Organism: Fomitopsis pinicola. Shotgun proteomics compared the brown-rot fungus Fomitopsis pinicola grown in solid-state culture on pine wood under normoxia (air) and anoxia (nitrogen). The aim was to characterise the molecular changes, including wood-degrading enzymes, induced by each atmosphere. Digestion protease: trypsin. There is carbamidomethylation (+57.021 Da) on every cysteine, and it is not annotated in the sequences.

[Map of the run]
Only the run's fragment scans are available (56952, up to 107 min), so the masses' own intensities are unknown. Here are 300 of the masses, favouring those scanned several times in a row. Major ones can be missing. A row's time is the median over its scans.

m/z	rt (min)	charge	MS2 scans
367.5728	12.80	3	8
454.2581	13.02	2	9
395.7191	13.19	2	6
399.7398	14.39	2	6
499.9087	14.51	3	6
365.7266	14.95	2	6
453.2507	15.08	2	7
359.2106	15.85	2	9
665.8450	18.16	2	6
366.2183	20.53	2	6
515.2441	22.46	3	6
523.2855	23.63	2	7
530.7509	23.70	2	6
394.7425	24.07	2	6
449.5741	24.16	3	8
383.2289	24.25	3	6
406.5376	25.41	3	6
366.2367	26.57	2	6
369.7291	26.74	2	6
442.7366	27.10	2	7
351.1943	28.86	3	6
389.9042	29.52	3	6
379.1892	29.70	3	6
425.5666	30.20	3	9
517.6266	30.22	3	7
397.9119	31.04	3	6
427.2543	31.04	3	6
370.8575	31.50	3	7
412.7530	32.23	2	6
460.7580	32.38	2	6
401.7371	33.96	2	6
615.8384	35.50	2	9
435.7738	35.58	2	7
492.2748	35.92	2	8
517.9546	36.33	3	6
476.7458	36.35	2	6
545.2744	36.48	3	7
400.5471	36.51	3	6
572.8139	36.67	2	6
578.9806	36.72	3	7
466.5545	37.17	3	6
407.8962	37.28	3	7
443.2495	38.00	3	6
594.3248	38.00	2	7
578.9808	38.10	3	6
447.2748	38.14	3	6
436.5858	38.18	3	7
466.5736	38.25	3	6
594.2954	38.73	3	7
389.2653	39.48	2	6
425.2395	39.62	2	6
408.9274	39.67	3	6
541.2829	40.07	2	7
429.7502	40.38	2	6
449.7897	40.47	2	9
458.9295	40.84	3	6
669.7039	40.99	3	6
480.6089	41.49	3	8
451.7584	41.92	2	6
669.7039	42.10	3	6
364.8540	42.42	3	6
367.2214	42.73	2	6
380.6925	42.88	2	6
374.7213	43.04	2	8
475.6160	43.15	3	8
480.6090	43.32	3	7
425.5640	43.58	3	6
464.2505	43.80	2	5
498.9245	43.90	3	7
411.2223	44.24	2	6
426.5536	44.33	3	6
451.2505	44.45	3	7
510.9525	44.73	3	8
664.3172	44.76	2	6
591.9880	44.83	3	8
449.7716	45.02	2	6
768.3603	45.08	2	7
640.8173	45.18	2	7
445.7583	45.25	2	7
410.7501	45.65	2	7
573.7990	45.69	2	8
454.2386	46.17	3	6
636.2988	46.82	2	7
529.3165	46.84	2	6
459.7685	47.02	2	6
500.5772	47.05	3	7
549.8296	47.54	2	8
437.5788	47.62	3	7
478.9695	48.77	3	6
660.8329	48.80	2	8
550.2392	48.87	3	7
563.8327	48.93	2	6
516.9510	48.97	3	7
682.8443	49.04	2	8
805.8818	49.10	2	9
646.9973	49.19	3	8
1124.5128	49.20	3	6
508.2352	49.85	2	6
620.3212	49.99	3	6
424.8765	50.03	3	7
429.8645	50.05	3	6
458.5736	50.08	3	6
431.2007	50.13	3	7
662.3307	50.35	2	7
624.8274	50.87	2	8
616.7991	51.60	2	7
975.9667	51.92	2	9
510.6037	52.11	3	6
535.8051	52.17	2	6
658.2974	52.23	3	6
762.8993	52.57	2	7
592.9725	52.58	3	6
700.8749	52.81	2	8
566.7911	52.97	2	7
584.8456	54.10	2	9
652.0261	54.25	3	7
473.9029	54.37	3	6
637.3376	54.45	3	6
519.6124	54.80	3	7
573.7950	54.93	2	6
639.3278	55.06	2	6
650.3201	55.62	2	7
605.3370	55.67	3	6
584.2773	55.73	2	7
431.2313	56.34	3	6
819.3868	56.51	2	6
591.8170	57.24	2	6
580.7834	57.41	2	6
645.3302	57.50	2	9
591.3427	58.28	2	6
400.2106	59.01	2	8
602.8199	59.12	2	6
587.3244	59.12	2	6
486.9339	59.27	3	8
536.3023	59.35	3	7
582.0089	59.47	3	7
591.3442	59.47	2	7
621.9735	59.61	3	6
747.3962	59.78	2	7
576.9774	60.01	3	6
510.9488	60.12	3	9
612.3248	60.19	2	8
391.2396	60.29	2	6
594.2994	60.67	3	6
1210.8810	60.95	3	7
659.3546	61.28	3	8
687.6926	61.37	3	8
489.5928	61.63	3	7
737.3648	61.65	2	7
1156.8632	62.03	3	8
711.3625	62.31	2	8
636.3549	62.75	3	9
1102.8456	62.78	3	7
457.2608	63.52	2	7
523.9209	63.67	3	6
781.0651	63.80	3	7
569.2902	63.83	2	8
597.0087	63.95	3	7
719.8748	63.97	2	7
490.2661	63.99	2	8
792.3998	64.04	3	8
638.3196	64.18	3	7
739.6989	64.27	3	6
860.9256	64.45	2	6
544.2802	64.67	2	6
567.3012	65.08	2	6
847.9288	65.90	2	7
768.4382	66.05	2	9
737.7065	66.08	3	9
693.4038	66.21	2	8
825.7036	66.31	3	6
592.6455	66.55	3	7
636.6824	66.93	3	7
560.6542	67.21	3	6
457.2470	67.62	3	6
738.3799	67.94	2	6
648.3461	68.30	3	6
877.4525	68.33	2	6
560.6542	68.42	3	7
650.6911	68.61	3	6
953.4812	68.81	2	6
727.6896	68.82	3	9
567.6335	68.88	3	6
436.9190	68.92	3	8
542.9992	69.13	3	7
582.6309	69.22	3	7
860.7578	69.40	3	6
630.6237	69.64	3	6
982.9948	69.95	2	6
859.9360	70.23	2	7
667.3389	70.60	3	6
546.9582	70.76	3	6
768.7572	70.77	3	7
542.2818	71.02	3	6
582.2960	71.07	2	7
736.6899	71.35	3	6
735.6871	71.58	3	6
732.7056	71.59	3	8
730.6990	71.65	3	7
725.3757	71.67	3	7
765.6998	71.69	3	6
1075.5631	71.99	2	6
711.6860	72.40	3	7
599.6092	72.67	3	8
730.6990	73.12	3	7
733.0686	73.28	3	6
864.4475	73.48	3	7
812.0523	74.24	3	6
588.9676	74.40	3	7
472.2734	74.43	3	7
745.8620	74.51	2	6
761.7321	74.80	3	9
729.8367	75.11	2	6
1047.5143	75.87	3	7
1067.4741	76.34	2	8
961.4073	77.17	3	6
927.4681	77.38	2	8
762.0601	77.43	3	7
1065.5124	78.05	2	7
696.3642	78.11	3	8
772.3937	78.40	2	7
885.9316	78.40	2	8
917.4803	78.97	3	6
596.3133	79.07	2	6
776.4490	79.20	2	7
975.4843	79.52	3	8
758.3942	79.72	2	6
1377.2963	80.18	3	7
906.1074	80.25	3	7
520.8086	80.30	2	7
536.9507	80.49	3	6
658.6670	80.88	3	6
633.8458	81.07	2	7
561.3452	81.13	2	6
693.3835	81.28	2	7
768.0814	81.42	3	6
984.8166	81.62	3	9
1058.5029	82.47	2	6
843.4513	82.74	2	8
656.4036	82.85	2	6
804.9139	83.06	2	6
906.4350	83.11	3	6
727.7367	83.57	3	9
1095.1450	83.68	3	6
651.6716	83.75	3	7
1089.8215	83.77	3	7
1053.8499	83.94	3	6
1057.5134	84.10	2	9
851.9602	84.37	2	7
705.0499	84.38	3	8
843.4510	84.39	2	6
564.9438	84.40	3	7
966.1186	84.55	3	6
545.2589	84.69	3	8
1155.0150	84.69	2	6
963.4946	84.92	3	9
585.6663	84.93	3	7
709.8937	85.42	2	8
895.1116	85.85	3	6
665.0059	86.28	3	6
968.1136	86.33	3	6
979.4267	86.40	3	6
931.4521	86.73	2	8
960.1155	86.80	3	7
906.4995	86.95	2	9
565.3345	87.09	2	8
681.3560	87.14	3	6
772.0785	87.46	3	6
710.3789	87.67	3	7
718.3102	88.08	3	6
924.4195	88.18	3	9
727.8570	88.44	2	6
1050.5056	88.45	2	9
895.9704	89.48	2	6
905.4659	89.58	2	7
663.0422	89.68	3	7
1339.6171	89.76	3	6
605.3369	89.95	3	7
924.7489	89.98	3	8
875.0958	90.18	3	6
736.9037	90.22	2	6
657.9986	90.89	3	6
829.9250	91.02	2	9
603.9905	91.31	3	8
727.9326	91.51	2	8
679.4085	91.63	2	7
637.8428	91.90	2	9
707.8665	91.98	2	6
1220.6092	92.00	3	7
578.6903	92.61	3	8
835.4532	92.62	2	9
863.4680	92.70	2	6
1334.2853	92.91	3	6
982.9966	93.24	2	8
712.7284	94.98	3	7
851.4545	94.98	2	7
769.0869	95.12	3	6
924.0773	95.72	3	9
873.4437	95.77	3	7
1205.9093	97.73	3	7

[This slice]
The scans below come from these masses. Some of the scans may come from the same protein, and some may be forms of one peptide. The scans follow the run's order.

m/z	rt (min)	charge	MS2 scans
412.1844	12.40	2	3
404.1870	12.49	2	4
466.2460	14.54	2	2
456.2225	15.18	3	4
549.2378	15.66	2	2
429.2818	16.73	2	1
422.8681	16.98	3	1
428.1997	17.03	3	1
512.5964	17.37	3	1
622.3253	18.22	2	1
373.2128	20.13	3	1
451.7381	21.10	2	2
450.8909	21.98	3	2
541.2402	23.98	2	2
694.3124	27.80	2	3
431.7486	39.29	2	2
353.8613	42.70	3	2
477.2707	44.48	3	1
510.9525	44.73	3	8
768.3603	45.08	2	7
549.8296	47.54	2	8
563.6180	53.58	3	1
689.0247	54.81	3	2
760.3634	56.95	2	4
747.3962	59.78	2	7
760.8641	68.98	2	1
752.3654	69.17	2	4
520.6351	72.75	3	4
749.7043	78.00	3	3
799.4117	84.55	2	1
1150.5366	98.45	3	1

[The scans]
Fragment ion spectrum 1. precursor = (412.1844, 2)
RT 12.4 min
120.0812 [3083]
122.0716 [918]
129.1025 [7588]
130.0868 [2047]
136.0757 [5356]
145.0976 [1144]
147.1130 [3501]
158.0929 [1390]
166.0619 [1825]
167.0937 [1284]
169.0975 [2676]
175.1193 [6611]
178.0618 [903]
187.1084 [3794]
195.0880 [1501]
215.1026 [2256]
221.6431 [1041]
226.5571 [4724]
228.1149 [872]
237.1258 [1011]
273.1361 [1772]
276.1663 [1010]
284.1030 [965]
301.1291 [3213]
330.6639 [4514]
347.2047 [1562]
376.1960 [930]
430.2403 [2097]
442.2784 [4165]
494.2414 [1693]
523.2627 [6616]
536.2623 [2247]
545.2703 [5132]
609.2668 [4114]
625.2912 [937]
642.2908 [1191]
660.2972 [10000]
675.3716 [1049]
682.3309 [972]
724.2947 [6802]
Assignment: VDDM[Oxidation]ATR
Confidence: very strong, 99%
Could also be: none found
Source protein: beta-glucosidase (FOMPIDRAFT_1131187, S8DS52, Fomitopsis schrenkii)
Identified fragments: 158.09: y1-NH3+, 175.12: y1+, 187.11: a2+, 215.10: b2+, 276.17: y2+, 347.20: y3+, 430.24: y4-CH4SO+, 494.24: y4+, 545.27: y5-CH4SO+, 609.27: y5+, 660.30: y6-CH4SO+, 724.29: y6+

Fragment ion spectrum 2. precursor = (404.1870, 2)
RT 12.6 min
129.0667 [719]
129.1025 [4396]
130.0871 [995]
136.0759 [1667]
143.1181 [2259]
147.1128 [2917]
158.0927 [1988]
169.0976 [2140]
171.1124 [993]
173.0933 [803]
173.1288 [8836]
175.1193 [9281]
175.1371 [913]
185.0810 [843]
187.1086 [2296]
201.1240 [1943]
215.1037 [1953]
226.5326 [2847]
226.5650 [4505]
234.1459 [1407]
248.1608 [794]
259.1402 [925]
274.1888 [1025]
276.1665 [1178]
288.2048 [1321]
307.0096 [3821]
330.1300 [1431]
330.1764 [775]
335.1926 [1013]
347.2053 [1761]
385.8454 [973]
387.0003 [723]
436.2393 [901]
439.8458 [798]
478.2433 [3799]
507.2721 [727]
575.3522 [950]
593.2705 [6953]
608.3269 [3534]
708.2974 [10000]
Relative to scan 1, the neutral mass is about 15.99 Da lighter. The peaks in common include scan 1's b2+, y1+, y2+ and y3+. Moved by the same mass: scan 1's y4+ to 478.24, y5+ to 593.27, y6+ to 708.30.
Assignment: VDDMATR
Confidence: very strong, 99%
Could also be: none found
Source protein: beta-glucosidase (FOMPIDRAFT_1131187, S8DS52, Fomitopsis schrenkii)
Identified fragments: 158.09: y1-NH3+, 173.09: internal-AT, 175.12: y1+, 187.11: a2+, 215.10: b2+, 259.14: y2-NH3+, 276.17: y2+, 330.13: b3+, 330.18: y3-NH3+, 347.21: y3+, 478.24: y4+, 593.27: y5+, 708.30: y6+

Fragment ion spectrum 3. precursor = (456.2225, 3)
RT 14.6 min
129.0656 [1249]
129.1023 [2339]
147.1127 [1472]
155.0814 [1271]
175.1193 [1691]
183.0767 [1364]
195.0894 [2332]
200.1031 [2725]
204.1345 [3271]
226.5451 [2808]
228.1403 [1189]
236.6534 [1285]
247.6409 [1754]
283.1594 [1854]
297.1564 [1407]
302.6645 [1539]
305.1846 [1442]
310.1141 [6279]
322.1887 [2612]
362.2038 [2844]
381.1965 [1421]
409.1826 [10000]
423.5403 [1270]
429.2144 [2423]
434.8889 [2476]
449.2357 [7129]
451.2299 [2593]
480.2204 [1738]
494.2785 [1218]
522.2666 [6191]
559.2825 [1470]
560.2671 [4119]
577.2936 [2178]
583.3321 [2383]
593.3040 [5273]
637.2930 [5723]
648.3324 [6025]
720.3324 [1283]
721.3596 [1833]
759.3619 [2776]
Assignment: LRGQQM[Oxidation]GEEFR
Confidence: very strong, 99%
Could also be: none found
Source protein: beta-glucosidase (FOMPIDRAFT_1131187, S8DS52, Fomitopsis schrenkii)
Identified fragments: 175.12: y1+, 228.14: b4++, 322.19: y2+, 434.89: prec-CH4SO+++, 451.23: y3+, 583.33: b5+, 637.29: y5+, 720.33: y6-CH4SO+

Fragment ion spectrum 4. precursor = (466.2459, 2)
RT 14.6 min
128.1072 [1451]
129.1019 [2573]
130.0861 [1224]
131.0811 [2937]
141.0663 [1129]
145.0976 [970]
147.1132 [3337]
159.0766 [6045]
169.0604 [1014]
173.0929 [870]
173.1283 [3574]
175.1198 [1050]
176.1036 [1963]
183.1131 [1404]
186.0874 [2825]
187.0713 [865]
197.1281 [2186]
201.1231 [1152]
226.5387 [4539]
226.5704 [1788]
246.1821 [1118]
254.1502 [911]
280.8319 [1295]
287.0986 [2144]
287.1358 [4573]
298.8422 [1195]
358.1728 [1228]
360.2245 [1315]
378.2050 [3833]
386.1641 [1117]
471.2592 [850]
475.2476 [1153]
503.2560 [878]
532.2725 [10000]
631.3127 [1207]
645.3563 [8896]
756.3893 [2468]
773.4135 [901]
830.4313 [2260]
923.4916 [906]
Assignment: TGQLGDNVK
Confidence: very strong, 99%
Could also be: none found
Source protein: Ribosomal protein L22e (FOMPIDRAFT_1140590, S8FSM4, Fomitopsis schrenkii)
Identified fragments: 129.10: y1-H2O+, 130.09: y1-NH3+, 131.08: a2+, 141.07: b2-H2O+, 147.11: y1+, 159.08: b2+, 186.09: internal-GQ, 246.18: y2+, 287.10: internal-GDN, 287.14: b3+, 360.22: y3+, 378.21: y7-H2O++, 386.16: internal-GDNV, 475.25: y4+, 532.27: y5+, 645.36: y6+, 756.39: y7-NH3+, 773.41: y7+, 830.43: y8+

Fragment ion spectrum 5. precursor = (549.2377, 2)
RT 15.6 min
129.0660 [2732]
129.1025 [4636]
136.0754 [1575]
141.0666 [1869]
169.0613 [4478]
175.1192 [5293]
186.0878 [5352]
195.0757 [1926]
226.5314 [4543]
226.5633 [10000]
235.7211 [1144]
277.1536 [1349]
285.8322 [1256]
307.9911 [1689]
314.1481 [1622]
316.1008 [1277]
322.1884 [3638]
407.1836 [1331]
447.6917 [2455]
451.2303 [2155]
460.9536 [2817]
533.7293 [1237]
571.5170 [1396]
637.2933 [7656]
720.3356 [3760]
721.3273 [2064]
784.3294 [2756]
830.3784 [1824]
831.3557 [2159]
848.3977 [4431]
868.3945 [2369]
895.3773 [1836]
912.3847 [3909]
Relative to scan 3, the neutral mass is about 269.18 Da lighter. Shared peaks include scan 3's y1+, y2+, y3+ and y5+. Moved by the same mass: that scan's b5+ to 314.15 (b3+ here).
Assignment: GQQM[Oxidation]GEEFR
Confidence: very strong, 99%
Could also be: none found
Source protein: beta-glucosidase (FOMPIDRAFT_1131187, S8DS52, Fomitopsis schrenkii)
Identified fragments: 169.06: b2-NH3+, 175.12: y1+, 186.09: b2+, 314.15: b3+, 322.19: y2+, 447.69: y7-H2O++, 451.23: y3+, 637.29: y5+, 720.34: y6-CH4SO+, 784.33: y6+, 912.38: y7+

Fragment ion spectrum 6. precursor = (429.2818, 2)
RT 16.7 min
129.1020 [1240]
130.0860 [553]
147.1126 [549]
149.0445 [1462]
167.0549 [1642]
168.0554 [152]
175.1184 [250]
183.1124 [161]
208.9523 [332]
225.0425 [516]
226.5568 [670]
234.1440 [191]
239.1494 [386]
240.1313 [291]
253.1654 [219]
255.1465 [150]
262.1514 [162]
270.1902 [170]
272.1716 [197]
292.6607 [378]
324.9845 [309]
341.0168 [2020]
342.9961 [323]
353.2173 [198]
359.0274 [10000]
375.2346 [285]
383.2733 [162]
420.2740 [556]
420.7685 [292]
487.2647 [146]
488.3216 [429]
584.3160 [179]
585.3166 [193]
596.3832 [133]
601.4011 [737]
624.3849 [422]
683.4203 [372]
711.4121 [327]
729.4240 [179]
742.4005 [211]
Assignment: QKIIISR
Confidence: strong, 90%
Could also be: none found
Source protein: Uncharacterized protein (FOMPIDRAFT_1024363, S8E714, Fomitopsis schrenkii)
Identified fragments: 175.12: y1+, 239.15: b2-H2O+, 240.13: b2-NH3+, 262.15: y2+, 353.22: b3-NH3+, 375.23: y3+, 420.27: prec-H2O++, 420.77: prec-NH3++, 488.32: y4+, 601.40: y5+

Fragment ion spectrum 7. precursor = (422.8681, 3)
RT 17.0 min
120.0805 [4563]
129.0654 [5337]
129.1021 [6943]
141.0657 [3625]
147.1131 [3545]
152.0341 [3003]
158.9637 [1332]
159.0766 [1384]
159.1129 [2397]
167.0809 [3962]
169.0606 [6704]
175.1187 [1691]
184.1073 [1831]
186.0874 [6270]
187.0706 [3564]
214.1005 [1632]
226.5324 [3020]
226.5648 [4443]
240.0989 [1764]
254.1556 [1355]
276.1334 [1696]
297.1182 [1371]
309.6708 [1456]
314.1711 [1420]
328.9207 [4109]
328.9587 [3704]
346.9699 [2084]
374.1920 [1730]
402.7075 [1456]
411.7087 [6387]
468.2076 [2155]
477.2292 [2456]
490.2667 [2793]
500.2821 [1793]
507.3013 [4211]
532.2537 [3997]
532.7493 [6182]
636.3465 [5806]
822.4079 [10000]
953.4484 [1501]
Assignment: GQQMGEEFRGK
Confidence: very strong, 99%
Could also be: none found
Source protein: beta-glucosidase (FOMPIDRAFT_1131187, S8DS52, Fomitopsis schrenkii)
Identified fragments: 120.08: imm. F, 129.10: y1-H2O+, 147.11: y1+, 159.08: internal-GE-CO, 169.06: b2-NH3+, 186.09: b2+, 187.07: internal-GE, 254.16: y4++, 297.12: b3-NH3+, 309.67: y5-H2O++, 374.19: y6-H2O++, 402.71: y7-H2O++, 411.71: y7++, 477.23: y8++, 507.30: y4+, 532.25: y9-H2O++, 532.75: y9-NH3++, 636.35: y5+, 822.41: y7+, 953.45: y8+

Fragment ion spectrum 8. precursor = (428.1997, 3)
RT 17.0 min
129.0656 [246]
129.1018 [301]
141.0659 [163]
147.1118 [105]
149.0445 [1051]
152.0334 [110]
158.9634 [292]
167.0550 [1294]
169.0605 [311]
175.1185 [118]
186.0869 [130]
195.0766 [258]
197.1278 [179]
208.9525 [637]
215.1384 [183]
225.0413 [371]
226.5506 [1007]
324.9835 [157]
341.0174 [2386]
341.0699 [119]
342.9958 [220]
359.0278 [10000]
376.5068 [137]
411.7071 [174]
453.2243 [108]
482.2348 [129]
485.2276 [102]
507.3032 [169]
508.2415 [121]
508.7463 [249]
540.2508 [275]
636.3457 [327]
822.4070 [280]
Compared with scan 7, the neutral mass is about 15.99 Da heavier. Shared peaks include scan 7's b2+, y1+, y4+, y5+, y7+ and y7++. Shifted by that mass, divided by the ion's charge: that scan's y8++ to 485.23.
Assignment: GQQM[Oxidation]GEEFRGK
Confidence: strong, 90%
Could also be: none found
Source protein: beta-glucosidase (FOMPIDRAFT_1131187, S8DS52, Fomitopsis schrenkii)
Identified fragments: 129.10: y1-H2O+, 147.11: y1+, 169.06: b2-NH3+, 186.09: b2+, 411.71: y7++, 453.22: y8-CH4SO++, 485.23: y8++, 507.30: y4+, 540.25: y9-H2O++, 636.35: y5+, 822.41: y7+

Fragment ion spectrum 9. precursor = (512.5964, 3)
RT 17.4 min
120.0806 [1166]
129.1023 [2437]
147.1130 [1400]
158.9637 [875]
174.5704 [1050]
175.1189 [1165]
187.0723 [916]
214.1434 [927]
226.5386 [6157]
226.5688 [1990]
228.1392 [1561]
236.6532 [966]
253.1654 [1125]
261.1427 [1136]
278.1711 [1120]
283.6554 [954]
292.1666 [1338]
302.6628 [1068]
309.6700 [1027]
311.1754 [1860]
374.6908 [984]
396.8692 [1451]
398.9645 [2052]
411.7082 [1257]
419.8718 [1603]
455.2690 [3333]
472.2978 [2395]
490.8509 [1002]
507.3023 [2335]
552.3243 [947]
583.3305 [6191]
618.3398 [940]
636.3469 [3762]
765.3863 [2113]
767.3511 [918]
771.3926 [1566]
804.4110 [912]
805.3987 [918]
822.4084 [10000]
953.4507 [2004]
Relative to scan 7, this peptide measures about 269.18 Da heavier. The peaks in common include that scan's y1+, y4+, y5+, y7+, y7++ and y8+. Moved by the same mass: scan 7's b2+ to 455.27 (b4+ here).
Assignment: LRGQQMGEEFRGK
Confidence: very strong, 99%
Could also be: none found
Source protein: beta-glucosidase (FOMPIDRAFT_1131187, S8DS52, Fomitopsis schrenkii)
Identified fragments: 120.08: imm. F, 129.10: y1-H2O+, 147.11: y1+, 187.07: internal-GE, 228.14: b4++, 253.17: b2-NH3+, 283.66: b5-NH3++, 292.17: b5++, 309.67: y5-H2O++, 411.71: y7++, 455.27: b4+, 507.30: y4+, 583.33: b5+, 618.34: y5-H2O+, 636.35: y5+, 765.39: y6+, 771.39: b7+, 822.41: y7+, 953.45: y8+

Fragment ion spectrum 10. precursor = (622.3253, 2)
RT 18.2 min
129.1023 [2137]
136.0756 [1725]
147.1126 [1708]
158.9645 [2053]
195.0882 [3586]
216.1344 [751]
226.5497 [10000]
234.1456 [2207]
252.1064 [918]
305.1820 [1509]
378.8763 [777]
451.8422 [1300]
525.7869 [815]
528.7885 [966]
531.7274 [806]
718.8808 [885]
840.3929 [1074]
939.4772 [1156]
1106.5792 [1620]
Assignment: HGGPVAASYVASK
Confidence: very strong, 99%
Could also be: none found
Source protein: NAD-binding protein (FOMPIDRAFT_101858, S8DQX0, Fomitopsis schrenkii)
Identified fragments: 129.10: y1-H2O+, 136.08: imm. Y, 147.11: y1+, 195.09: b2+, 216.13: y2-H2O+, 234.15: y2+, 252.11: b3+, 305.18: y3+, 840.39: b9+, 939.48: b10+, 1106.58: y12+

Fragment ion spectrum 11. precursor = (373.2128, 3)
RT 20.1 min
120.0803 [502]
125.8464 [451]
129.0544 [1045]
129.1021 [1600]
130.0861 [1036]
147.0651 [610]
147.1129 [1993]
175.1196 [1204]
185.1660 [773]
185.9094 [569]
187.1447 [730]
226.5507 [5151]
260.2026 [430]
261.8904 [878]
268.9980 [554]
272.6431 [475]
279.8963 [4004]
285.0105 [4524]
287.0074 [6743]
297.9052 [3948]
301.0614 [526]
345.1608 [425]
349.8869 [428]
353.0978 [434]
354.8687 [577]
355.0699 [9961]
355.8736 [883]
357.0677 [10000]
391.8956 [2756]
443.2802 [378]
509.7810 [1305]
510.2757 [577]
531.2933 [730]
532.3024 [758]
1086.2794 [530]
Assignment: no reliable match

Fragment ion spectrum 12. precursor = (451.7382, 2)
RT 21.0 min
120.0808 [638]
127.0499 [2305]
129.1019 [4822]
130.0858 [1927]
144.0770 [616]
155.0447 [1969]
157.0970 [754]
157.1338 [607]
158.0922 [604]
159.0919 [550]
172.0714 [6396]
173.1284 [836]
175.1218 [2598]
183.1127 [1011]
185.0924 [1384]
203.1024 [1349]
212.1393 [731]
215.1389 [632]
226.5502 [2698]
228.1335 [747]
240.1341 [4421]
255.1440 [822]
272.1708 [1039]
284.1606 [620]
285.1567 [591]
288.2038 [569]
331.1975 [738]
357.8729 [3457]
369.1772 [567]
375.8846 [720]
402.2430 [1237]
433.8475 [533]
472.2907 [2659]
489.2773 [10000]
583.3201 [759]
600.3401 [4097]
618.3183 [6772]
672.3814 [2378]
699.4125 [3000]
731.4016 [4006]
Assignment: GNLESNLR
Confidence: very strong, 99%
Could also be: none found
Source protein: Uncharacterized protein (FOMPIDRAFT_1024363, S8E714, Fomitopsis schrenkii)
Identified fragments: 144.08: a2+, 155.04: b2-NH3+, 158.09: y1-NH3+, 172.07: b2+, 175.12: y1+, 228.13: internal-NL, 285.16: b3+, 288.20: y2+, 402.24: y3+, 489.28: y4+, 618.32: y5+, 731.40: y6+

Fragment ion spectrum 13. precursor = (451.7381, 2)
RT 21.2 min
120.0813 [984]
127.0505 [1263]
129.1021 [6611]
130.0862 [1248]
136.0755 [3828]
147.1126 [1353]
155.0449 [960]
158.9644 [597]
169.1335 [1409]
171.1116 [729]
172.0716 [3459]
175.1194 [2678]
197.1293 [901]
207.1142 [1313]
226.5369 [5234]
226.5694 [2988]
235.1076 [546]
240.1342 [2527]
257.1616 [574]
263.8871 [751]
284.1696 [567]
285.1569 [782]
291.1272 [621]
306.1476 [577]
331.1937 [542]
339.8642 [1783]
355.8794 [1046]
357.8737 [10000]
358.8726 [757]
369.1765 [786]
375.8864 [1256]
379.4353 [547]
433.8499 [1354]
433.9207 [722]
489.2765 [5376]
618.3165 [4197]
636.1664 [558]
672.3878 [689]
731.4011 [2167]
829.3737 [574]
The same precursor as scan 12 and at about the same time. Recurring here: that scan's b2+, b3+, y1+, y4+, y5+ and y6+.
Assignment: GNLESNLR
Confidence: very strong, 98%
Could also be: none found
Source protein: Uncharacterized protein (FOMPIDRAFT_1024363, S8E714, Fomitopsis schrenkii)
Identified fragments: 155.04: b2-NH3+, 172.07: b2+, 175.12: y1+, 257.16: a3+, 285.16: b3+, 489.28: y4+, 618.32: y5+, 731.40: y6+

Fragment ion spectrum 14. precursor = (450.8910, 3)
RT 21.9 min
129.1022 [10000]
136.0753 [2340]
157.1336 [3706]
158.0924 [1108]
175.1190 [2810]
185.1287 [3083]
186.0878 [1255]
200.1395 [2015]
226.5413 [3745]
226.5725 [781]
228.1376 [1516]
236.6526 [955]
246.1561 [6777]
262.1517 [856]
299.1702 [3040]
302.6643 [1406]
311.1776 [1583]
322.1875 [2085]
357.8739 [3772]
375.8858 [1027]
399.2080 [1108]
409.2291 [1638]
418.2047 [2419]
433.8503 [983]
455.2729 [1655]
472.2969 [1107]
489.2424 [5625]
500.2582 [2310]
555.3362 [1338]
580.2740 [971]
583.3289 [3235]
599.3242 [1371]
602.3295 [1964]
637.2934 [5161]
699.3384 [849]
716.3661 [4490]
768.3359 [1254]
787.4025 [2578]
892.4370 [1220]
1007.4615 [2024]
Compared with scan 3, the neutral mass is about 15.99 Da lighter. Recurring here: that scan's b4++, b5+, y1+, y2+ and y5+.
Assignment: LRGQQMGEEFR
Confidence: very strong, 99%
Could also be: none found
Source protein: beta-glucosidase (FOMPIDRAFT_1131187, S8DS52, Fomitopsis schrenkii)
Identified fragments: 158.09: y1-NH3+, 175.12: y1+, 228.14: b4++, 322.19: y2+, 455.27: b4+, 555.34: a5+, 580.27: y4+, 583.33: b5+, 637.29: y5+, 768.34: y6+
Looks chimeric with: LANLAGDAR (2+), giving 185.13: b2+, 246.16: y2+, 299.17: b3+, 418.20: y4+, 489.24: y5+, 602.33: y6+, 716.37: y7+, 787.40: y8+

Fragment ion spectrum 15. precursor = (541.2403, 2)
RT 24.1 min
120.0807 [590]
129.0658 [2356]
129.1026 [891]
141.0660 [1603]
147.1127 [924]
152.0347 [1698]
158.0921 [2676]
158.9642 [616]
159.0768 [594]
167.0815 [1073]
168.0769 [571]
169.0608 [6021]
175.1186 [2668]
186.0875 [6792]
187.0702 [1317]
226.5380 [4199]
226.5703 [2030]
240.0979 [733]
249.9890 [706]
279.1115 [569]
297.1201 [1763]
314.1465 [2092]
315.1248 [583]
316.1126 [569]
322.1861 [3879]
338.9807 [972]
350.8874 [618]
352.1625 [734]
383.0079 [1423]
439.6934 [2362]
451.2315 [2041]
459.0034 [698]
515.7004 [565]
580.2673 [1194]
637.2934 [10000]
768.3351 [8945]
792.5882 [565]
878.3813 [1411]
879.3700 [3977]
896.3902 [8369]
Against scan 5, this peptide measures about 15.99 Da lighter. The peaks in common include scan 5's b2+, b3+, y1+, y2+, y3+ and y5+. Shifted by that mass: scan 5's y6+ to 768.34, y7+ to 896.39.
Assignment: GQQMGEEFR
Confidence: very strong, 99%
Could also be: none found
Source protein: beta-glucosidase (FOMPIDRAFT_1131187, S8DS52, Fomitopsis schrenkii)
Identified fragments: 120.08: imm. F, 158.09: a2+, 159.08: internal-GE-CO, 168.08: b2-H2O+, 169.06: b2-NH3+, 175.12: y1+, 186.09: b2+, 187.07: internal-GE, 297.12: b3-NH3+, 314.15: b3+, 316.11: internal-GEE, 322.19: y2+, 439.69: y7-H2O++, 451.23: y3+, 580.27: y4+, 637.29: y5+, 768.34: y6+, 878.38: y7-H2O+, 879.37: y7-NH3+, 896.39: y7+

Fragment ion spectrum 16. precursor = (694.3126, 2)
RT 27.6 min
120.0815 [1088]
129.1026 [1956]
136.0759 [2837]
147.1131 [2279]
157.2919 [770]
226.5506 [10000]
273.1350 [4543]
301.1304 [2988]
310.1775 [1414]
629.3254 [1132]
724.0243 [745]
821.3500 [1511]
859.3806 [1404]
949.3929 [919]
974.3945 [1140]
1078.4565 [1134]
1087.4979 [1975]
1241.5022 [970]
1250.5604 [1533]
Assignment: HYIDYEQEYK
Confidence: very strong, 99%
Could also be: none found
Source protein: beta-glucosidase (FOMPIDRAFT_1131187, S8DS52, Fomitopsis schrenkii)
Identified fragments: 129.10: y1-H2O+, 136.08: imm. Y, 147.11: y1+, 273.14: a2+, 301.13: b2+, 310.18: y2+, 821.35: b6+, 859.38: y6+, 1078.46: b8+, 1087.50: y8+, 1241.50: b9+, 1250.56: y9+

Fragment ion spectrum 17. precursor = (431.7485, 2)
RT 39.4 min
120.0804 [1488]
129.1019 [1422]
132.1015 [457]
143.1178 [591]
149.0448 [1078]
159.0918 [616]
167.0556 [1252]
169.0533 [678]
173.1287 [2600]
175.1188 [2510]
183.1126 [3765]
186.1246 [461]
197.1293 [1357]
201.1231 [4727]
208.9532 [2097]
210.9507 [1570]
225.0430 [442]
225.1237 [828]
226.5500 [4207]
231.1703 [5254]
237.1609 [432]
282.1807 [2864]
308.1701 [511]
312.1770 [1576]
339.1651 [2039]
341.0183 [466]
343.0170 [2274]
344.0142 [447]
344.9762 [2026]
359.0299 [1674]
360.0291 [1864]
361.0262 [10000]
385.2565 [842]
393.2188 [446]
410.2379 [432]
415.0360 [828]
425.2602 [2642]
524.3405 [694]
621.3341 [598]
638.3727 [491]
Assignment: [Gln->pyro-Glu]-QLNVIHR
Confidence: very strong, 99%
Could also be: none found
Source protein: Ribosomal protein L15 (DAEQUDRAFT_760677, A0A165UAZ4, Daedalea quercina)
Identified fragments: 175.12: y1+, 197.13: a2+, 225.12: b2+, 312.18: y2+, 339.17: b3+, 425.26: y3+, 638.37: y5+

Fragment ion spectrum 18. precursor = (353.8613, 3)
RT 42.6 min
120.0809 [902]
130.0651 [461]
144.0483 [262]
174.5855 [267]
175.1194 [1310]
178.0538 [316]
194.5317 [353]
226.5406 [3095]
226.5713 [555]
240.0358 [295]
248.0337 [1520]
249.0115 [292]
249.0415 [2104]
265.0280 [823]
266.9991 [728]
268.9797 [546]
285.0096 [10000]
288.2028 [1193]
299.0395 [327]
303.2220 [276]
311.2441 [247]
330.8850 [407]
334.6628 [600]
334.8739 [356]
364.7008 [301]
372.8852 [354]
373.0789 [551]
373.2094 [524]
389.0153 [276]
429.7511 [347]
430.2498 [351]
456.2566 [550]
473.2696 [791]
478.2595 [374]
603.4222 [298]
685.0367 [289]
Assignment: NSLRDWIR
Confidence: strong, 90%
Could also be: none found
Source protein: Ribosomal protein L22e (FOMPIDRAFT_1140590, S8FSM4, Fomitopsis schrenkii)
Identified fragments: 175.12: y1+, 288.20: y2+, 373.21: y5++, 429.75: y6++, 430.25: y6++ isotope, 473.27: y7++

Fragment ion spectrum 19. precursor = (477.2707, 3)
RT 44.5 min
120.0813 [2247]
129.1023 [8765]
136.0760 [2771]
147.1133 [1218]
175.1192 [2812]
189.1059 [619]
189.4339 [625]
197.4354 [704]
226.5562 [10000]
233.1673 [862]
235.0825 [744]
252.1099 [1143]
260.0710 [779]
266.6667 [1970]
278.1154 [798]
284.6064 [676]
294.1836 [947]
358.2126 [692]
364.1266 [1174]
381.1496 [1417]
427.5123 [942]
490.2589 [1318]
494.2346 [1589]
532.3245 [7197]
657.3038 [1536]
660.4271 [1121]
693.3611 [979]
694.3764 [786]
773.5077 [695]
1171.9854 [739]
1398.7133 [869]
Assignment: NHEIYLKPFLR
Confidence: very strong, 99%
Could also be: none found
Source protein: beta-glucosidase (FOMPIDRAFT_1131187, S8DS52, Fomitopsis schrenkii)
Identified fragments: 120.08: imm. F, 136.08: imm. Y, 175.12: y1+, 235.08: b2-NH3+, 252.11: b2+, 266.67: y4++, 358.21: internal-PFL, 364.13: b3-NH3+, 381.15: b3+, 494.23: b4+, 532.32: y4+, 657.30: b5+, 660.43: y5+, 773.51: y6+

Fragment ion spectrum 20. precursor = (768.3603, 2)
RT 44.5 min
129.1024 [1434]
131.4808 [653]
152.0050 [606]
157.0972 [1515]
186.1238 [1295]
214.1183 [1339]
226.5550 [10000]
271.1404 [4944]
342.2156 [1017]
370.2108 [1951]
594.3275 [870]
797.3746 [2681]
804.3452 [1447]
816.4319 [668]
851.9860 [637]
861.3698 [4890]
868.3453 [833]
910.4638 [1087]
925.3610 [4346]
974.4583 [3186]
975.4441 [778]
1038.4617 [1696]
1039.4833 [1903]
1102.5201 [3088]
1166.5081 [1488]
Assignment: GVNVQLGPMM[Oxidation]NM[Oxidation]GR
Confidence: very weak, 30%
Could also be: GVNVQLGPM[Oxidation]MNM[Oxidation]GR [very weak, 30%]; GVNVQLGPM[Oxidation]M[Oxidation]NMGR [very weak, 25%]
These differ only in where the modification sits.
Source protein: beta-glucosidase (FOMPIDRAFT_1131187, S8DS52, Fomitopsis schrenkii)
Identified fragments (top candidate): 129.10: a2+, 157.10: b2+, 271.14: b3+, 342.22: a4+, 370.21: b4+, 594.33: b6-NH3+, 804.35: y7-CH4SO+, 861.37: y8-CH4SO+, 868.35: y7+, 925.36: y8+, 974.46: y9-CH4SO+, 1038.46: y9+, 1102.52: y10-CH4SO+, 1166.51: y10+

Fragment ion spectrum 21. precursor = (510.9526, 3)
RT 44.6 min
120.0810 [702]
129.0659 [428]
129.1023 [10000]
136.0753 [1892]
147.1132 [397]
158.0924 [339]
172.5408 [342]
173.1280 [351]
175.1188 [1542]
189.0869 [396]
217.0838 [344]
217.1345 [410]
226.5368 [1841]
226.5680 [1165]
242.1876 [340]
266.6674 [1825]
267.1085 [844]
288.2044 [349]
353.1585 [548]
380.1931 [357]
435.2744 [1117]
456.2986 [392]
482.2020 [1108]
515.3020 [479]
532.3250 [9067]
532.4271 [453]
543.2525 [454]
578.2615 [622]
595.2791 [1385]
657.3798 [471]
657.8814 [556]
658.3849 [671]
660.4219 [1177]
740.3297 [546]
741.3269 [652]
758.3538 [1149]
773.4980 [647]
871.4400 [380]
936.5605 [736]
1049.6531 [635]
Compared with scan 19, the neutral mass is about 101.05 Da heavier. Recurring here: scan 19's y1+, y4+, y4++, y5+ and y6+. Shifted by that mass: scan 19's b2+ to 353.16 (b3+ here), b3+ to 482.20 (b4+ here), b4+ to 595.28 (b5+ here), b5+ to 758.35 (b6+ here).
Assignment: TNHEIYLKPFLR
Confidence: very strong, 99%
Could also be: none found
Source protein: beta-glucosidase (FOMPIDRAFT_1131187, S8DS52, Fomitopsis schrenkii)
Identified fragments: 120.08: imm. F, 136.08: imm. Y, 158.09: y1-NH3+, 175.12: y1+, 242.19: internal-LK, 266.67: y4++, 267.11: internal-HE, 288.20: y2+, 353.16: b3+, 380.19: internal-HEI, 435.27: y3+, 482.20: b4+, 515.30: y4-NH3+, 532.33: y4+, 578.26: b5-NH3+, 595.28: b5+, 658.38: y10++, 660.42: y5+, 740.33: b6-H2O+, 741.33: b6-NH3+, 758.35: b6+, 773.50: y6+, 871.44: b7+, 936.56: y7+, 1049.65: y8+

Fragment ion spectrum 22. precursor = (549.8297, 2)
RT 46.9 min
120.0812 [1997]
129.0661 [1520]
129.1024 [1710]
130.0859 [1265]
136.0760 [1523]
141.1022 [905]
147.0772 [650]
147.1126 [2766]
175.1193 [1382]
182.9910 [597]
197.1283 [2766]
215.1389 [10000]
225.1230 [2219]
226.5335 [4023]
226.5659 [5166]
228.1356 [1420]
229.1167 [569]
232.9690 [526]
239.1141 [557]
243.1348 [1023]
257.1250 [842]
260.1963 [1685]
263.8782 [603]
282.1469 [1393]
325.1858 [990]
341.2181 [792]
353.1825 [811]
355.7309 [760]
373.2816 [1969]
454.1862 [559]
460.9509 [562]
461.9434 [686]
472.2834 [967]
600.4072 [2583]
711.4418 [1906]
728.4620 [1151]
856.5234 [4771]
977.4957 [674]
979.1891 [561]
Assignment: EIGAQGAVLLK
Confidence: very strong, 99%
Could also be: none found
Source protein: beta-glucosidase (FOMPIDRAFT_1131187, S8DS52, Fomitopsis schrenkii)
Identified fragments: 129.07: internal-GA, 129.10: y1-H2O+, 130.09: y1-NH3+, 147.11: y1+, 215.14: a2+, 225.12: b2-H2O+, 228.14: internal-GAV, 243.13: b2+, 257.13: internal-GAQ, 260.20: y2+, 282.15: b3-H2O+, 341.22: internal-GAVL, 353.18: b4-H2O+, 373.28: y3+, 600.41: y6+, 711.44: y7-NH3+, 728.46: y7+, 856.52: y9+

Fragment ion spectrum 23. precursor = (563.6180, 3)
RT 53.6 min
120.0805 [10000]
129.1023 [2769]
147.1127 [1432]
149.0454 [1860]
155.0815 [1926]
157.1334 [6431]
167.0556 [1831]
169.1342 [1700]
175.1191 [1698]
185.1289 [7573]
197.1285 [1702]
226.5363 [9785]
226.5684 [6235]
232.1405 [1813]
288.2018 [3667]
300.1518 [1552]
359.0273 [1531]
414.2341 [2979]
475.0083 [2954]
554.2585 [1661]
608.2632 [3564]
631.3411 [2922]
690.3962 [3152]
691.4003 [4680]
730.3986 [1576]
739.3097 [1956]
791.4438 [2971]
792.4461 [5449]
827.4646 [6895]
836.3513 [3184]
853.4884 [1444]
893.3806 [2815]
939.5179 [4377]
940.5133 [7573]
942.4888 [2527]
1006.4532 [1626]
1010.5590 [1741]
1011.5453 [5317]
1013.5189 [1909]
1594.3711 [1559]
Assignment: GKGVNVQLGPMMNMGR
Confidence: strong, 90%
Could also be: none found
Source protein: beta-glucosidase (FOMPIDRAFT_1131187, S8DS52, Fomitopsis schrenkii)
Identified fragments: 175.12: y1+, 232.14: y2+, 608.26: y5+, 739.31: y6+, 836.35: y7+, 853.49: b9+, 893.38: y8+, 1006.45: y9+

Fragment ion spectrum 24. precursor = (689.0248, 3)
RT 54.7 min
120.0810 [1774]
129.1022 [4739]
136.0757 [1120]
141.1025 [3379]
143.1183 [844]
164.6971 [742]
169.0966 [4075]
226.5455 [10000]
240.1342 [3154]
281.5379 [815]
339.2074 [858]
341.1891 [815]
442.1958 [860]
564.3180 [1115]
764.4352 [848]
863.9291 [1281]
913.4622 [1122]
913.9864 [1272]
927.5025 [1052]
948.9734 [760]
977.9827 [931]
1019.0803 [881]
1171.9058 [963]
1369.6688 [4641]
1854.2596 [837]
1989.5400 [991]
Assignment: APAVSAAKPDTEYSLFGGGVK
Confidence: strong, 90%
Could also be: none found
Source protein: Activator of Hsp90 ATPase AHSA1-like N-terminal domain-containing protein (FOMPIDRAFT_1125222, S8E1A7, Fomitopsis schrenkii)
Identified fragments: 120.08: imm. F, 129.10: y1-H2O+, 136.08: imm. Y, 141.10: a2+, 169.10: b2+, 240.13: b3+, 339.21: b4+, 564.32: y6+, 764.44: y8+, 863.93: y17++, 913.46: y18++, 927.50: y9+, 948.97: y19++, 1369.67: y13+

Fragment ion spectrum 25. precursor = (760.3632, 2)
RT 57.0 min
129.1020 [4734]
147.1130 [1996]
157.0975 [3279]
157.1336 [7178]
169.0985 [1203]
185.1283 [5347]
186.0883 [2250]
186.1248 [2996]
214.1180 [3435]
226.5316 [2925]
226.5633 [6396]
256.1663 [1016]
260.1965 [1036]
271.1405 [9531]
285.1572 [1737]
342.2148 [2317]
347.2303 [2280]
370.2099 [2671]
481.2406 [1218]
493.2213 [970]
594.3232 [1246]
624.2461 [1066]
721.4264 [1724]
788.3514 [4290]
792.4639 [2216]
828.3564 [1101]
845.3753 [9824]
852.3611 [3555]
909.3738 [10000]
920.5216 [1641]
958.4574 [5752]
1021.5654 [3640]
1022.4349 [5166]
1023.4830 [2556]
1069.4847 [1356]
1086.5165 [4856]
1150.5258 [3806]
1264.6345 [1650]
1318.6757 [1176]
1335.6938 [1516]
Assignment: GVNVQLGPMMNM[Oxidation]GR
Confidence: moderate, 80%
Could also be: GVNVQLGPMM[Oxidation]NMGR [very weak, 5%]; something else [very weak, 15%]
These differ only in where the modification sits.
Source protein: beta-glucosidase (FOMPIDRAFT_1131187, S8DS52, Fomitopsis schrenkii)
Identified fragments (top candidate): 129.10: a2+, 157.10: b2+, 271.14: b3+, 342.21: a4+, 370.21: b4+, 481.24: b5-NH3+, 493.22: y4+, 594.32: b6-NH3+, 845.38: y8-CH4SO+, 852.36: y7+, 909.37: y8+, 958.46: y9-CH4SO+, 1086.52: y10-CH4SO+, 1150.53: y10+
Looks chimeric with: AIANETQANFISIK (2+), giving 147.11: y1+, 185.13: b2+, 256.17: b3+, 260.20: y2+, 347.23: y3+, 721.43: y6+, 792.46: y7+, 920.52: y8+, 1021.57: y9+, 1335.69: y12+

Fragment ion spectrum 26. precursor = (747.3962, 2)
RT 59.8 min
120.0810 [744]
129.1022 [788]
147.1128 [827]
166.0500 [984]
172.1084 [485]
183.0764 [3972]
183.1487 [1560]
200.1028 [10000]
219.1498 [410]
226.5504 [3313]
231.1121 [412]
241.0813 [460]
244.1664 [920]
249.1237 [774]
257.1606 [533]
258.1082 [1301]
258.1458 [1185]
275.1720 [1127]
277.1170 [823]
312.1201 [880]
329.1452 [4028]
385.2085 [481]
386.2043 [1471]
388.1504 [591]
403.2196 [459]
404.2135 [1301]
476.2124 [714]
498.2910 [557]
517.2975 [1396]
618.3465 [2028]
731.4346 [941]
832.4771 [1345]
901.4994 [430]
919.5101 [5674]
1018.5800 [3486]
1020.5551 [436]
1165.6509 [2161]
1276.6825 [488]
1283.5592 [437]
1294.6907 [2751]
Assignment: AQEFVSTLTLEQK
Confidence: very strong, 99%
Could also be: none found
Source protein: beta-glucosidase (FOMPIDRAFT_1131187, S8DS52, Fomitopsis schrenkii)
Identified fragments: 120.08: imm. F, 129.10: y1-H2O+, 147.11: y1+, 172.11: a2+, 183.08: b2-NH3+, 200.10: b2+, 249.12: internal-EF-CO, 257.16: y2-H2O+, 258.11: internal-QE, 258.15: y2-NH3+, 275.17: y2+, 277.12: internal-EF, 312.12: b3-NH3+, 329.15: b3+, 386.20: y3-H2O+, 403.22: internal-STLT, 404.21: y3+, 476.21: b4+, 517.30: y4+, 618.35: y5+, 731.43: y6+, 832.48: y7+, 901.50: y8-H2O+, 919.51: y8+, 1018.58: y9+, 1165.65: y10+, 1276.68: y11-H2O+, 1294.69: y11+

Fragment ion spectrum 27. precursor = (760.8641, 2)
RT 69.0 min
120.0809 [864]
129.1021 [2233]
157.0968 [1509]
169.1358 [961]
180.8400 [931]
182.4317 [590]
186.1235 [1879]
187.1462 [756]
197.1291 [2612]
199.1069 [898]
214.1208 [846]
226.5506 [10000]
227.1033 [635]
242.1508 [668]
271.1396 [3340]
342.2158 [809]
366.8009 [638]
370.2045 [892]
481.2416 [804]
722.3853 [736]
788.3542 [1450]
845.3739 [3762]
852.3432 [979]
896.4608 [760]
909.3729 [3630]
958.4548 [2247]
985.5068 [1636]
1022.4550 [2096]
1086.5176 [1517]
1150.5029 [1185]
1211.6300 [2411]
Assignment: GVNVQLGPMMNM[Oxidation]GR selected as M+1
Confidence: weak, 40%
Could also be: GVNVQLGPMM[Oxidation]NMGR selected as M+1 [very weak, 30%]; GVNVQLGPM[Oxidation]MNMGR selected as M+1 [very weak, 25%]
These differ only in where the modification sits.
Source protein: beta-glucosidase (FOMPIDRAFT_1131187, S8DS52, Fomitopsis schrenkii)
Identified fragments (top candidate): 129.10: a2+, 157.10: b2+, 271.14: b3+, 370.20: b4+, 481.24: b5-NH3+, 788.35: y7-CH4SO+, 845.37: y8-CH4SO+, 852.34: y7+, 896.46: b9+, 909.37: y8+, 958.45: y9-CH4SO+, 1022.46: y9+, 1086.52: y10-CH4SO+, 1150.50: y10+

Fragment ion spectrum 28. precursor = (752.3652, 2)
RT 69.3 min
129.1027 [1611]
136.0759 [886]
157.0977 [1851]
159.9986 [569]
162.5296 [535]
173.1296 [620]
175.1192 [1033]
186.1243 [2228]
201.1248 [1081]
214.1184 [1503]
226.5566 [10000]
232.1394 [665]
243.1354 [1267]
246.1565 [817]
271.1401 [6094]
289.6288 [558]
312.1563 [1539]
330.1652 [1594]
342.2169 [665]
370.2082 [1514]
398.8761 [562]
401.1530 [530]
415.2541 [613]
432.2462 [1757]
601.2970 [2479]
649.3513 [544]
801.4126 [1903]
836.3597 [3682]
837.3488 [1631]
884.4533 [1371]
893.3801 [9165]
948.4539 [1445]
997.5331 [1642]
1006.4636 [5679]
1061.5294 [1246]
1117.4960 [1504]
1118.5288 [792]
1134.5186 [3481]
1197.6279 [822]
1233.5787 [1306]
Relative to scan 23, this peptide measures about 185.12 Da lighter. The peaks in common include that scan's y1+, y2+, y7+, y8+ and y9+.
Assignment: GVNVQLGPMMNMGR
Confidence: very strong, 99%
Could also be: none found
Source protein: beta-glucosidase (FOMPIDRAFT_1131187, S8DS52, Fomitopsis schrenkii)
Identified fragments: 129.10: a2+, 157.10: b2+, 175.12: y1+, 186.12: internal-VN-CO, 214.12: internal-VN, 232.14: y2+, 271.14: b3+, 370.21: b4+, 836.36: y7+, 893.38: y8+, 1006.46: y9+, 1117.50: y10-NH3+, 1134.52: y10+, 1233.58: y11+
Looks chimeric with: IESILM[Oxidation]SLPEEAR (2+), giving 243.14: b2+, 246.16: y2+, 330.17: b3+, 601.30: y5+, 801.41: y7+, 1061.53: y9+

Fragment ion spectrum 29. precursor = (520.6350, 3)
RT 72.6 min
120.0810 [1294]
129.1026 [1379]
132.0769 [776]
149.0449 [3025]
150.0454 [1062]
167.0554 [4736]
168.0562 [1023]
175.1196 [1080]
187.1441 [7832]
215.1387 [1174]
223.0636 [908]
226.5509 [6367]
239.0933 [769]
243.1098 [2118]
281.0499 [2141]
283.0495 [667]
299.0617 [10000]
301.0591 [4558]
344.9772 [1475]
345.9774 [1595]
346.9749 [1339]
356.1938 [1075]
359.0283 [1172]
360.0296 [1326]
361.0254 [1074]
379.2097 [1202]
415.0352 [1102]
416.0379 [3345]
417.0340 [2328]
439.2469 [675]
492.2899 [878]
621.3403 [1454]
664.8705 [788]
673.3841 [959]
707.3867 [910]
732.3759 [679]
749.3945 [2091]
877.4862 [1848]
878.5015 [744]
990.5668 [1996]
Assignment: TLNQLLKQELGFR
Confidence: very strong, 99%
Could also be: none found
Source protein: beta-glucosidase (FOMPIDRAFT_1131187, S8DS52, Fomitopsis schrenkii)
Identified fragments: 120.08: imm. F, 175.12: y1+, 187.14: a2+, 215.14: b2+, 356.19: internal-LNQ, 379.21: y3+, 439.25: y7++, 492.29: y4+, 621.34: y5+, 664.87: y11-NH3++, 673.38: y11++, 732.38: y6-NH3+, 749.39: y6+, 877.49: y7+, 990.57: y8+

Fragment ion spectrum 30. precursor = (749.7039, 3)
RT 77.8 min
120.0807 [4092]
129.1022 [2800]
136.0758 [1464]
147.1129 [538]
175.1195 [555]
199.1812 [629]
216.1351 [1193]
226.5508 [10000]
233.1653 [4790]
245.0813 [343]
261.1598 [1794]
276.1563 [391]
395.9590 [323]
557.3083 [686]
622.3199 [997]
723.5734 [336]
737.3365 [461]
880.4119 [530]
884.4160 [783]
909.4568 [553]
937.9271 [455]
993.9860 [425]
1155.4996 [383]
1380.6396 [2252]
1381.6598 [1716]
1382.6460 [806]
Assignment: FIIDYSKPAGDGVFDGAAFEK
Confidence: strong, 90%
Could also be: none found
Source protein: Ribosomal protein L22e (FOMPIDRAFT_1140590, S8FSM4, Fomitopsis schrenkii)
Identified fragments: 120.08: imm. F, 129.10: y1-H2O+, 136.08: imm. Y, 147.11: y1+, 216.14: internal-SK, 233.17: a2+, 261.16: b2+, 276.16: y2+, 622.32: y6+, 884.42: y8+, 993.99: y19++, 1380.64: y14+

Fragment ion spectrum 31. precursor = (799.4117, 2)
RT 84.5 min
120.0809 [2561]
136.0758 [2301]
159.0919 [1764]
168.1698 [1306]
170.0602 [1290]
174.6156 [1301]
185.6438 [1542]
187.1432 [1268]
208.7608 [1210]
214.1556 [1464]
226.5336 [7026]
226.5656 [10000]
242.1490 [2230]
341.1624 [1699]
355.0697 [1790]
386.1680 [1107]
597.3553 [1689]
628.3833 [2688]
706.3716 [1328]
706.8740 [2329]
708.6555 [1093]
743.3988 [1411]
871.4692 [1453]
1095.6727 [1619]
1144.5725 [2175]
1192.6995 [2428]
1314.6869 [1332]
Assignment: WPGLCLQDSPLGVR
Confidence: very strong, 99%
Could also be: none found
Source protein: beta-glucosidase (FOMPIDRAFT_1131187, S8DS52, Fomitopsis schrenkii)
Identified fragments: 159.09: imm. W, 341.16: b3+, 628.38: y6+, 706.37: y13++, 743.40: y7+, 871.47: y8+, 1144.57: y10+, 1314.69: y12+

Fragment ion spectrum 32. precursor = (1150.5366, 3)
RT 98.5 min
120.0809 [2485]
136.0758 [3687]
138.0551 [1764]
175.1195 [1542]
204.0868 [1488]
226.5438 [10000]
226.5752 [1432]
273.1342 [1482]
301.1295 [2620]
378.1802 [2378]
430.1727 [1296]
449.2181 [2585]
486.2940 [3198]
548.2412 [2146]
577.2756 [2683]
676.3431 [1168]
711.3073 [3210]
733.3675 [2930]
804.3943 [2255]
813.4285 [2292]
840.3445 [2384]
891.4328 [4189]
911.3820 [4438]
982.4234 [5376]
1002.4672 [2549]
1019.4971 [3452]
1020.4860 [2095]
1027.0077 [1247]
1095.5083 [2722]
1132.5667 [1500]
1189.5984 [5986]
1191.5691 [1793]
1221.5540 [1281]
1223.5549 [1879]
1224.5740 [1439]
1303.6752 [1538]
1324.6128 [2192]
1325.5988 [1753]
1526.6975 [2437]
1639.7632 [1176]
Assignment: NWEGFGTDAFLSGEAAYETTLGIQSAGVQACAK
Confidence: strong, 90%
Could also be: none found
Source protein: beta-glucosidase (FOMPIDRAFT_1131187, S8DS52, Fomitopsis schrenkii)
Identified fragments: 120.08: imm. F, 136.08: imm. Y, 273.13: a2+, 301.13: b2+, 378.18: y3+, 430.17: b3+, 449.22: y4+, 577.28: y5+, 676.34: y6+, 733.37: y7+, 804.39: y8+, 891.43: y9+, 1002.47: y10-NH3+, 1019.50: y10+, 1132.57: y11+, 1189.60: y12+

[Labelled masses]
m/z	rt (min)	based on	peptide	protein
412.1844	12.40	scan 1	VDDM[Oxidation]ATR	beta-glucosidase (S8DS52)
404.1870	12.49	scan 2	VDDMATR	beta-glucosidase (S8DS52)
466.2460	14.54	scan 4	TGQLGDNVK	Ribosomal protein L22e (S8FSM4)
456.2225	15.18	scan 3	LRGQQM[Oxidation]GEEFR	beta-glucosidase (S8DS52)
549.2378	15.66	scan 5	GQQM[Oxidation]GEEFR	beta-glucosidase (S8DS52)
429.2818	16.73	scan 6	QKIIISR	Uncharacterized protein (S8E714)
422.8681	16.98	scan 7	GQQMGEEFRGK	beta-glucosidase (S8DS52)
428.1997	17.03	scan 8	GQQM[Oxidation]GEEFRGK	beta-glucosidase (S8DS52)
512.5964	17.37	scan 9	LRGQQMGEEFRGK	beta-glucosidase (S8DS52)
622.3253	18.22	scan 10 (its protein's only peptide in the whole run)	HGGPVAASYVASK	NAD-binding protein (S8DQX0) (rests on one peptide)
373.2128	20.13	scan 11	no label	-
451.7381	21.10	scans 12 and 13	GNLESNLR	Uncharacterized protein (S8E714)
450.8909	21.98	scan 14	LRGQQMGEEFR	beta-glucosidase (S8DS52)
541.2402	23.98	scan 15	GQQMGEEFR	beta-glucosidase (S8DS52)
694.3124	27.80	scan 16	HYIDYEQEYK	beta-glucosidase (S8DS52)
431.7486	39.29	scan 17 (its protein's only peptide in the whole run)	[Gln->pyro-Glu]-QLNVIHR	Ribosomal protein L15 (A0A165UAZ4) (rests on one peptide)
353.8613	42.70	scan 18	NSLRDWIR	Ribosomal protein L22e (S8FSM4)
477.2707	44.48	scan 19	NHEIYLKPFLR	beta-glucosidase (S8DS52)
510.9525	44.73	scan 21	TNHEIYLKPFLR	beta-glucosidase (S8DS52)
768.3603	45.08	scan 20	GVNVQLGPMM[Oxidation]NM[Oxidation]GR (site uncertain)	beta-glucosidase (S8DS52)
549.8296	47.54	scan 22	EIGAQGAVLLK	beta-glucosidase (S8DS52)
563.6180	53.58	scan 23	GKGVNVQLGPMMNMGR	beta-glucosidase (S8DS52)
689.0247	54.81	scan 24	APAVSAAKPDTEYSLFGGGVK	Activator of Hsp90 ATPase AHSA1-like N-terminal domain-containing protein (S8E1A7)
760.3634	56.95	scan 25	GVNVQLGPMMNM[Oxidation]GR (site uncertain)	beta-glucosidase (S8DS52)
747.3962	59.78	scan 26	AQEFVSTLTLEQK	beta-glucosidase (S8DS52)
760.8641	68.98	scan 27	GVNVQLGPMMNM[Oxidation]GR selected as M+1 (site uncertain)	beta-glucosidase (S8DS52)
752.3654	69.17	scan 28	GVNVQLGPMMNMGR	beta-glucosidase (S8DS52)
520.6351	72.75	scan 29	TLNQLLKQELGFR	beta-glucosidase (S8DS52)
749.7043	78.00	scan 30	FIIDYSKPAGDGVFDGAAFEK	Ribosomal protein L22e (S8FSM4)
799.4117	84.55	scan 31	WPGLCLQDSPLGVR	beta-glucosidase (S8DS52)
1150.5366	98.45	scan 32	NWEGFGTDAFLSGEAAYETTLGIQSAGVQACAK	beta-glucosidase (S8DS52)

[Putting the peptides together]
- Scans 1, 2, 3, 5, 7, 8, 9, 14, 15, 16, 19, 20, 21, 22, 23, 25, 26, 27, 28, 29, 31 and 32: 15 peptides of beta-glucosidase (FOMPIDRAFT_1131187, S8DS52, Fomitopsis schrenkii). These scans cover residues 244-256, 280-293, 318-344, 351-393, 405-416, 443-455, 510-516 and 561-571 of its 966 residues.
- Scans 4, 18 and 30: 3 peptides of Ribosomal protein L22e (FOMPIDRAFT_1140590, S8FSM4, Fomitopsis schrenkii). These scans cover residues 16-36, 48-56 and 89-96 of its 122 residues.
- Scans 6, 12 and 13: 2 peptides of Uncharacterized protein (FOMPIDRAFT_1024363, S8E714, Fomitopsis schrenkii). These scans cover residues 163-169 and 204-211 of its 216 residues.